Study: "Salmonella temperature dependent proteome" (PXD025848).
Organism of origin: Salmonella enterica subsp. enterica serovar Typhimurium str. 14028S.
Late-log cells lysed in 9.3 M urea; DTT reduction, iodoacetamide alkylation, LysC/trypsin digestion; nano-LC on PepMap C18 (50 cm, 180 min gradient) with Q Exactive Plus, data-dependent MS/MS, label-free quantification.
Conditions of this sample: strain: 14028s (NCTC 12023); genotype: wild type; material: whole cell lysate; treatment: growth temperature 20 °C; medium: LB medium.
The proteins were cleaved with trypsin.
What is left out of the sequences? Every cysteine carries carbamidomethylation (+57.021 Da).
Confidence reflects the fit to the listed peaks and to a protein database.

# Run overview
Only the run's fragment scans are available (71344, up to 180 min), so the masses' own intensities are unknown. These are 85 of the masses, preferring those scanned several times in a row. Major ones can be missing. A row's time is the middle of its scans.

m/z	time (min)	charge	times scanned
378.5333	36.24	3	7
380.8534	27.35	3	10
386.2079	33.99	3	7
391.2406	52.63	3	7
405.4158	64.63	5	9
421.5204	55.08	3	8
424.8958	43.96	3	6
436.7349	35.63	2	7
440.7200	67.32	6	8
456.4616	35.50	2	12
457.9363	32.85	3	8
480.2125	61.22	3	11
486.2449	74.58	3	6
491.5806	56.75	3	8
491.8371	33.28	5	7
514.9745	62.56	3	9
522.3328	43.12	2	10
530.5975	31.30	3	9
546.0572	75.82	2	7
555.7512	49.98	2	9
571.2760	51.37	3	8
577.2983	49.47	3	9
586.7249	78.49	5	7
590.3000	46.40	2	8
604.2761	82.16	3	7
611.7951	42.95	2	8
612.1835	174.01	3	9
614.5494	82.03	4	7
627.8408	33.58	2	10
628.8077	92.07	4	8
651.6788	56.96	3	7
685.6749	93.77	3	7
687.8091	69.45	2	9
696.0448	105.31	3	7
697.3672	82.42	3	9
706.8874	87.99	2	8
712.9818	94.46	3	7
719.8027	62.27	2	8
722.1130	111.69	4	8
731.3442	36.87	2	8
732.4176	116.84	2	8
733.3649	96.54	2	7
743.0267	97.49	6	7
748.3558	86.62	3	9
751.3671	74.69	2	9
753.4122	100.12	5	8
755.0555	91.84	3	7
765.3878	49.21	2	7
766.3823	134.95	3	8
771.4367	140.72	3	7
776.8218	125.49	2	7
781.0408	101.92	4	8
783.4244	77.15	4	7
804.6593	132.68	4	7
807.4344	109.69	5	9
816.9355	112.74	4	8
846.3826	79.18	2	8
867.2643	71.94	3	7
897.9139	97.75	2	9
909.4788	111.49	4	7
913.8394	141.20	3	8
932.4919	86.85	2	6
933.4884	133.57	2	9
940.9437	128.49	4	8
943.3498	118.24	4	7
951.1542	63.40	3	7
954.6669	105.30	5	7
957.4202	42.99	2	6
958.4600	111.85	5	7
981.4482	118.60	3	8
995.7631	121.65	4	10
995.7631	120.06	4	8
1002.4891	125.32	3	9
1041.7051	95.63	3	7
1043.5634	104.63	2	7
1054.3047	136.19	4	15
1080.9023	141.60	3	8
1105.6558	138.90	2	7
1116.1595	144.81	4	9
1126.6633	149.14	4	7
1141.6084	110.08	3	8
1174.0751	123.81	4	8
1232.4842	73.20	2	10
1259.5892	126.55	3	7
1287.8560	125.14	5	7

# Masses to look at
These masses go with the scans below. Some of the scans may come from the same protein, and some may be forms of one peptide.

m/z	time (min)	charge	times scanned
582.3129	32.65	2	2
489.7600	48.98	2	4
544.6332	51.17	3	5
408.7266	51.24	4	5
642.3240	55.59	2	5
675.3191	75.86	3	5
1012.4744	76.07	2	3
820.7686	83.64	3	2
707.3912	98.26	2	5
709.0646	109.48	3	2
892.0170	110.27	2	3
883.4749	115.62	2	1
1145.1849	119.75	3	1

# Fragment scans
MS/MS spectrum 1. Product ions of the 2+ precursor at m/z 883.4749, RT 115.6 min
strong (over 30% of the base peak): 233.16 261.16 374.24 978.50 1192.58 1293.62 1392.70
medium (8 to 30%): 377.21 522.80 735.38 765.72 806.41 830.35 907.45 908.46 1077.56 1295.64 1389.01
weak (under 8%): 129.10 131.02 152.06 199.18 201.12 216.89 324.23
Ion assignments: 377.21 [y3 +TEK] | 735.38 [y6 +NML] | 806.41 [y7 +A] | 907.45 [y8 +T] | 978.50 [y9 +A] | 1077.56 [y10 +V] | 1192.58 [y11 +D] | 1293.62 [y12 +T] | 1392.70 [y13 +V] | 261.16 [b2 +FL] | 374.24 [b3 +L] | 129.10 [y1-H2O] | 233.16 [a2] | 201.12 [internal VT]
Candidate peptides:
1) FLLVTDVATANMLTEK	99%

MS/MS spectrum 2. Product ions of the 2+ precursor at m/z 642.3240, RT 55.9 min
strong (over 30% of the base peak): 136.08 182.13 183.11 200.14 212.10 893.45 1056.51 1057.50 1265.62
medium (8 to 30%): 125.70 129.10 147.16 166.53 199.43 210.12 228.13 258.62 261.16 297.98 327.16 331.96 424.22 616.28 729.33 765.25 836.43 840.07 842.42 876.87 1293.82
Ion assignments: 261.16 [y2 +NK] | 424.22 [y3 +Y] | 836.43 [y7] | 893.45 [y8 +G] | 1056.51 [y9 +Y] | 228.13 [b2 +QV] | 129.10 [y1-H2O] | 210.12 [b2-H2O] | 616.28 [b6-NH3] | 729.33 [b7-H2O] | 842.42 [b8-H2O] | 200.14 [a2] | 136.08 [immonium Y]
Candidate peptides:
1) QVYGNANLYNK	99%

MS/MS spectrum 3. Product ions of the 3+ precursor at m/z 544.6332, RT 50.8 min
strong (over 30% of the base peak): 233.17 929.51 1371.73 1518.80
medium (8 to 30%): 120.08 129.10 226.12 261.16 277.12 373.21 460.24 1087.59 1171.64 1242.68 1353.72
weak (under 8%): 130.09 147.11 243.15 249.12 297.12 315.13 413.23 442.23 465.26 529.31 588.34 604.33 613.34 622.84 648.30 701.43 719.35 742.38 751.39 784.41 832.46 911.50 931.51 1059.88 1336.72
Ion assignments: 147.11 [y1 +K] | 373.21 [y3 +PE] | 460.24 [y4 +S] | 588.34 [y5 +K] | 701.43 [y6 +L] | 832.46 [y7 +M] | 929.51 [y8 +P] | 465.26 [y8++] | 529.31 [y9++ +K] | 1171.64 [y10 +N] | 1242.68 [y11 +A] | 1371.73 [y12 +E] | 1518.80 [y13 +F] | 261.16 [b2 +IF] | 129.10 [y1-H2O] | 130.09 [y1-NH3] | 442.23 [y4-H2O] | 911.50 [y8-H2O] | 613.34 [y11-NH3++] | 1353.72 [y12-H2O] | 751.39 [y13-NH3++] | 243.15 [b2-H2O] | 233.17 [a2] | 249.12 [internal FE-CO] | 277.12 [internal FE] | 297.12 [internal EAN-H2O] | 315.13 [internal EAN] | 120.08 [immonium F]
Candidate peptides:
1) IFEANKPMLKSPEK	99%

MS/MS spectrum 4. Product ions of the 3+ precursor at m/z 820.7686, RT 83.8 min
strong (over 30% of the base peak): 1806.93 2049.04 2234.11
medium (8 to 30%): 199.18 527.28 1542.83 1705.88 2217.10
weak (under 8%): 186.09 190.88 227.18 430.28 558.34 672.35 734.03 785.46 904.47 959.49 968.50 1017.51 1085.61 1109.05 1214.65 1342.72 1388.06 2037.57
Ion assignments: 430.28 [y4] | 558.34 [y5 +Q] | 785.46 [y7 +NL] | 1085.61 [y10 +GDK] | 1214.65 [y11 +E] | 1342.72 [y12 +Q] | 1542.83 [y14 +TV] | 1705.88 [y15 +Y] | 1806.93 [y16 +T] | 2049.04 [y18 +NQ] | 2234.11 [y20 +GQ] | 227.18 [b2 +LI] | 959.49 [y17-NH3++] | 2217.10 [y20-NH3] | 1109.05 [y20-NH3++] | 199.18 [a2] | 186.09 [internal GQ]
Candidate peptides:
1) LIGQNQTYTVQEGDKNLQAIAR	99%

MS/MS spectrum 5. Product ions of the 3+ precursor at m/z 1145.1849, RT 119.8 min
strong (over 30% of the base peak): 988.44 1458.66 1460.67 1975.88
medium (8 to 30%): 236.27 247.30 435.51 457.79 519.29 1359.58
Ion assignments: 1458.66 [y13] | 1975.88 [b19] | 988.44 [b19++]
Candidate peptides:
1) DGLKAGFSYGQTDDQSGFTQCMSAYSTRAGVK	45%
2) MTKQPEDWLDDVPGDDIEDEDDEIIWVSK as its M+1 isotope	20%

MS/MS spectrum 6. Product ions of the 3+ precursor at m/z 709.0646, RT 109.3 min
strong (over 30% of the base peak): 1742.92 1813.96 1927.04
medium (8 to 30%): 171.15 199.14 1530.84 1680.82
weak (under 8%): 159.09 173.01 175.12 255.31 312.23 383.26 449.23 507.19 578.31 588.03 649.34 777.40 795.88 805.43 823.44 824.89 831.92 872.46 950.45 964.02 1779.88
Ion assignments: 175.12 [y1 +R] | 578.31 [y5] | 649.34 [y6 +A] | 805.43 [y8 +GV] | 1530.84 [y14] | 823.44 [y15++ +D] | 1742.92 [y16 +P] | 1813.96 [y17 +A] | 1927.04 [y18 +I] | 964.02 [y18++] | 199.14 [b2 +VV] | 312.23 [b3 +I] | 383.26 [b4 +A] | 171.15 [a2]
Candidate peptides:
1) VVIAPDDERVLLGVAGFQAR	90%

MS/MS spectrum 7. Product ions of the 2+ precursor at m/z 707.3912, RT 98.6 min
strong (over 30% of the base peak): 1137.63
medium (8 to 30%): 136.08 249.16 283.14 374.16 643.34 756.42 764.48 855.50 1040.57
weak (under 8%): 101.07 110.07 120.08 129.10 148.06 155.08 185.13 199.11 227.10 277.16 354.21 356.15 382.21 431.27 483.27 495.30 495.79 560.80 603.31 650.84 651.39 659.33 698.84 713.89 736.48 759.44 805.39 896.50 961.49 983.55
Ion assignments: 148.06 [y1 +E] | 374.16 [y3 +PE] | 643.34 [y5 +RI] | 756.42 [y6 +L] | 855.50 [y7 +V] | 983.55 [y8 +Q] | 1040.57 [y9 +G] | 1137.63 [y10 +P] | 650.84 [y11++ +Y] | 277.16 [b2 +IY] | 356.15 [y3-H2O] | 483.27 [y8-H2O++] | 560.80 [y10-NH3++] | 249.16 [a2] | 155.08 [internal PG] | 199.11 [internal PE-CO] | 227.10 [internal PE] | 283.14 [internal PGQ] | 382.21 [internal PGQV] | 495.30 [internal PGQVL] | 651.39 [internal PGQVLR] | 101.07 [immonium Q] | 136.08 [immonium Y]
Candidate peptides:
1) IYPGQVLRIPEE	99%

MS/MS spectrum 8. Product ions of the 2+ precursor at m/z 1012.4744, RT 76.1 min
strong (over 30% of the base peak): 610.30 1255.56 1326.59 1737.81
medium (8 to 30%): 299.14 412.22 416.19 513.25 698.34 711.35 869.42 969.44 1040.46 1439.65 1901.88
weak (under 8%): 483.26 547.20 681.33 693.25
Ion assignments: 416.19 [y3 +PHY] | 513.25 [y4 +P] | 610.30 [y5 +P] | 711.35 [y6 +T] | 969.44 [y8 +EE] | 1040.46 [y9 +A] | 1255.56 [y11 +SQ] | 1326.59 [y12 +A] | 1737.81 [y16] | 869.42 [y16++] | 698.34 [b7] | 681.33 [b7-NH3] | 299.14 [internal PSN] | 412.22 [internal PSNI] | 483.26 [internal PSNIA]
Candidate peptides:
1) ASQPSNIASQAEETPPPHY	99%

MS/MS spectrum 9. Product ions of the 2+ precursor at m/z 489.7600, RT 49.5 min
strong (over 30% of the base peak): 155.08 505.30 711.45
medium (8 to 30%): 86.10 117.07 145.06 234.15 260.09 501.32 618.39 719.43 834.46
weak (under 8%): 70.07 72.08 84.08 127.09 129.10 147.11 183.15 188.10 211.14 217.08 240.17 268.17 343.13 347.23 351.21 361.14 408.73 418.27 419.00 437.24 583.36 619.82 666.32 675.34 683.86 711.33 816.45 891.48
Ion assignments: 147.11 [y1 +K] | 234.15 [y2 +S] | 347.23 [y3 +I] | 418.27 [y4 +A] | 505.30 [y5 +S] | 618.39 [y6 +L] | 719.43 [y7 +T] | 834.46 [y8 +D] | 891.48 [y9 +G] | 145.06 [b2 +SG] | 260.09 [b3 +D] | 361.14 [b4 +T] | 129.10 [y1-H2O] | 351.21 [y7-H2O++] | 816.45 [y8-H2O] | 408.73 [y8-H2O++] | 437.24 [y9-H2O++] | 343.13 [b4-H2O] | 117.07 [a2] | 217.08 [internal DT] | 84.08 [immonium K-NH3] | 86.10 [immonium L/I]
Candidate peptides:
1) SGDTLSAISK	99%

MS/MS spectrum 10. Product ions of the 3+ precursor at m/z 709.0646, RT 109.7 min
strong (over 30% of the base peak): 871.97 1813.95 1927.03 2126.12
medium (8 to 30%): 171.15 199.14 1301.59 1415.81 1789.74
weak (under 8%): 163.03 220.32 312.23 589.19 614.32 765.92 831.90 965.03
Same precursor as scan 6 and at about the same time. Recurring here: that scan's b2, b3, y17 and y18.
Ion assignments: 1415.81 [y13] | 765.92 [y14++ +D] | 871.97 [y16++ +PD] | 1813.95 [y17 +A] | 1927.03 [y18 +I] | 199.14 [b2 +VV] | 312.23 [b3 +I] | 171.15 [a2]
Candidate peptides:
1) VVIAPDDERVLLGVAGFQAR	90%

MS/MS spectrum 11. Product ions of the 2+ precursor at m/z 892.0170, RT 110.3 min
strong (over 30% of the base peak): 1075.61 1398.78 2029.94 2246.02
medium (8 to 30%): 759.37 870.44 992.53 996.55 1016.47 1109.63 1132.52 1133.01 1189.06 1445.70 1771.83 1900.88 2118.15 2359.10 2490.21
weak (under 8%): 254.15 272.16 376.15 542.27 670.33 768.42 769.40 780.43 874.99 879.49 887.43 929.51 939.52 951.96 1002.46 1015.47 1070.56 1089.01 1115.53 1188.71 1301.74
Ion assignments: 992.53 [y10] | 1301.74 [y13 +PVI] | 1398.78 [y14 +P] | 272.16 [b3 +GIT] | 254.15 [b3-H2O]
Candidate peptides:
1) GITLPPVIPAGPNNPLGR	60%
Looks chimeric with: VMVTSHLGRPTEGEYNEEFSLLPVVNYLKDK (4+, m/z 891.96): 780.43 [y6] | 879.49 [y7] | 1075.61 [y9] | 1188.71 [y10] | 1771.83 [b16] | 1900.88 [b17] | 2490.21 [b22]

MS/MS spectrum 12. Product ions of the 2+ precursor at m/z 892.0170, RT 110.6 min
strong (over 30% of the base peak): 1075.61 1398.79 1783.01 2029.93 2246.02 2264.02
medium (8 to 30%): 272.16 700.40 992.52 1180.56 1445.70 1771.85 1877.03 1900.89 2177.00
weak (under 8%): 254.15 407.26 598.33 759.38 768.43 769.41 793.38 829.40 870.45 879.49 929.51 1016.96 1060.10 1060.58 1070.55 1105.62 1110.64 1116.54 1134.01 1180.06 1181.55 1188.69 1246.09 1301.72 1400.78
Ion assignments: 992.52 [y10] | 1105.62 [y11 +I] | 1301.72 [y13 +PV] | 1398.79 [y14 +P] | 272.16 [b3 +GIT] | 254.15 [b3-H2O] | 407.26 [internal LPPV]
Candidate peptides:
1) GITLPPVIPAGPNNPLGR	90%
Looks chimeric with: VMVTSHLGRPTEGEYNEEFSLLPVVNYLKDK (4+, m/z 891.96): 879.49 [y7] | 1075.61 [y9] | 1771.85 [b16] | 1900.89 [b17] | 2029.93 [b18] | 2177.00 [b19] | 2264.02 [b20]

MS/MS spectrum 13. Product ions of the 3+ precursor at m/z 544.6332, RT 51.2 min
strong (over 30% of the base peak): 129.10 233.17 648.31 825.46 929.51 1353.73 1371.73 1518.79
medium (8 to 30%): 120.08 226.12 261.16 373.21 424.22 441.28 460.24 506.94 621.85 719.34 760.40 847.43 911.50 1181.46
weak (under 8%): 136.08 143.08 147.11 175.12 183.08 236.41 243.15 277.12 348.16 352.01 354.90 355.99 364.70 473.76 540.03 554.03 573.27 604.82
Same precursor as scan 3 and at about the same time. The peaks in common include that scan's b2, y1, y3, y4, y8, y12 and y13.
Ion assignments: 147.11 [y1 +K] | 373.21 [y3 +PE] | 460.24 [y4 +S] | 929.51 [y8] | 621.85 [y11++ +ANK] | 1371.73 [y12 +E] | 1518.79 [y13 +F] | 506.94 [y13+++] | 261.16 [b2 +IF] | 129.10 [y1-H2O] | 911.50 [y8-H2O] | 1353.73 [y12-H2O] | 233.17 [a2] | 243.15 [internal NK] | 277.12 [internal FE] | 120.08 [immonium F]
Candidate peptides:
1) IFEANKPMLKSPEK	99%

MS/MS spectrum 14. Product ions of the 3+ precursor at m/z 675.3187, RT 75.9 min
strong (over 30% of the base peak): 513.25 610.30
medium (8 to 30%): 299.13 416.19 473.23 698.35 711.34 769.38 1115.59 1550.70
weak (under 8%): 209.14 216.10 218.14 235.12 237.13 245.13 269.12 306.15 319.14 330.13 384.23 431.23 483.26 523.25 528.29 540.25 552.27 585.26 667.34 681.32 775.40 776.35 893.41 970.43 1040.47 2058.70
The same neutral mass as scan 8, at another charge and at about the same time. Recurring here: that scan's b7, y3, y4, y5, y6 and y9.
Ion assignments: 319.14 [y2 +HY] | 416.19 [y3 +P] | 513.25 [y4 +P] | 610.30 [y5 +P] | 711.34 [y6 +T] | 1040.47 [y9 +AEE] | 585.26 [b6] | 698.35 [b7 +I] | 769.38 [b8 +A] | 269.12 [b3-H2O] | 681.32 [b7-NH3] | 216.10 [internal SQ] | 235.12 [internal PH] | 299.13 [internal PSN] | 330.13 [internal AEE] | 483.26 [internal PSNIA]
Candidate peptides:
1) ASQPSNIASQAEETPPPHY	99%

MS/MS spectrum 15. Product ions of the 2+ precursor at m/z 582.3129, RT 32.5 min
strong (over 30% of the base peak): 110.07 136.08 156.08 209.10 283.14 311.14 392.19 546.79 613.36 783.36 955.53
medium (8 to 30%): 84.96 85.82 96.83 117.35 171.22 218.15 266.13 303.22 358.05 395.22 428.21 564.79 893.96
Ion assignments: 218.15 [y2 +AK] | 613.36 [y6] | 955.53 [y9 +NVE] | 546.79 [y10++ +H] | 209.10 [b2 +AH] | 110.07 [immonium H]
Candidate peptides:
1) AHNVEPGQIAK	90%

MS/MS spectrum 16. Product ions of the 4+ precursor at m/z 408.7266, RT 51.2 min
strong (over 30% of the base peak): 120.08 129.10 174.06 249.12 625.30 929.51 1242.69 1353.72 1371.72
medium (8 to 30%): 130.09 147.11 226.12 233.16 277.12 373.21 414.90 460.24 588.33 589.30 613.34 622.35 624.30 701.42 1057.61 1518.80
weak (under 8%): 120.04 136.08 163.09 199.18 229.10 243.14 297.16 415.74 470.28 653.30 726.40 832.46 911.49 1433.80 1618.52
The same neutral mass as scan 3, at another charge and at about the same time. The peaks in common include that scan's y4, y5, y6, y7, y8, y11, y12 and y13.
Ion assignments: 147.11 [y1 +K] | 373.21 [y3 +PE] | 460.24 [y4 +S] | 588.33 [y5 +K] | 701.42 [y6 +L] | 832.46 [y7 +M] | 929.51 [y8 +P] | 1057.61 [y9 +K] | 1242.69 [y11 +AN] | 414.90 [y11+++] | 1371.72 [y12 +E] | 1518.80 [y13 +F] | 129.10 [y1-H2O] | 130.09 [y1-NH3] | 613.34 [y11-NH3++] | 1353.72 [y12-H2O] | 233.16 [a2] | 229.10 [internal PM] | 243.14 [internal NK] | 249.12 [internal FE-CO] | 277.12 [internal FE] | 470.28 [internal KPML] | 120.08 [immonium F]
Candidate peptides:
1) IFEANKPMLKSPEK	99%

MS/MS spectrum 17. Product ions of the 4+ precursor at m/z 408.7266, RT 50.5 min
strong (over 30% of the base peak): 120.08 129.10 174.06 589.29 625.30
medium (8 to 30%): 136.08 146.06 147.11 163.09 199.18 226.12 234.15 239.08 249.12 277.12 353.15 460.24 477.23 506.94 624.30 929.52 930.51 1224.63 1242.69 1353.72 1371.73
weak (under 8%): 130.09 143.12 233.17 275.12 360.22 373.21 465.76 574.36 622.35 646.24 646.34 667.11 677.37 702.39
Same precursor as scan 16. The peaks in common include scan 16's y1, y3, y4, y8, y11 and y12.
Ion assignments: 147.11 [y1 +K] | 373.21 [y3 +PE] | 460.24 [y4 +S] | 929.52 [y8] | 1242.69 [y11 +ANK] | 1371.73 [y12 +E] | 506.94 [y13+++ +F] | 129.10 [y1-H2O] | 130.09 [y1-NH3] | 1353.72 [y12-H2O] | 677.37 [y12-H2O++] | 233.17 [a2] | 120.08 [immonium F]
Candidate peptides:
1) IFEANKPMLKSPEK	99%

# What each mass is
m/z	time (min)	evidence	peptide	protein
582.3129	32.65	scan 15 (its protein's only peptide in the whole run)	AHNVEPGQIAK	Cytoplasmic protein (A0A0F6BB93) (rests on one peptide)
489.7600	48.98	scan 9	SGDTLSAISK	ygaU
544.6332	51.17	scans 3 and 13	IFEANKPMLKSPEK	ygaU
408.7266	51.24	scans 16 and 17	IFEANKPMLKSPEK	ygaU
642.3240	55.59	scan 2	QVYGNANLYNK	ygaU
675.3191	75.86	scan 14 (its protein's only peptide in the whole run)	ASQPSNIASQAEETPPPHY	slyX (rests on one peptide)
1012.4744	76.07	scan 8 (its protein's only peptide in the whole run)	ASQPSNIASQAEETPPPHY	slyX (rests on one peptide)
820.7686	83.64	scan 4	LIGQNQTYTVQEGDKNLQAIAR	ynhG
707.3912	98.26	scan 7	IYPGQVLRIPEE	ygaU
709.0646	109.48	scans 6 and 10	VVIAPDDERVLLGVAGFQAR	ygfZ
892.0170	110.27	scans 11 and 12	GITLPPVIPAGPNNPLGR	ynhG
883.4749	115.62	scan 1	FLLVTDVATANMLTEK	ygfZ
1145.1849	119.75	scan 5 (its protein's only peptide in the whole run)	DGLKAGFSYGQTDDQSGFTQCMSAYSTRAGVK (only a guess)	Ead/Ea22-like family protein (A0A612QKQ4), if the peptide is right (rests on one peptide)

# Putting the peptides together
- Scans 1, 6 and 10: 2 peptides of tRNA-modifying protein YgfZ (ygfZ, Q8ZM80). These scans cover residues 107-126 and 161-176 of its 326 residues.
- Scans 2, 3, 7, 9, 13, 16 and 17: 4 peptides of Potassium binding protein Kbp (ygaU, A0A0F6B5J6). These scans cover residues 103-149 of its 149 residues.
- Scans 4 and 12: 2 peptides of Uncharacterized protein (ynhG, A0A0F6B0W9). These scans cover residues 35-56 and 161-178 of its 333 residues. Scan 11 may belong here too.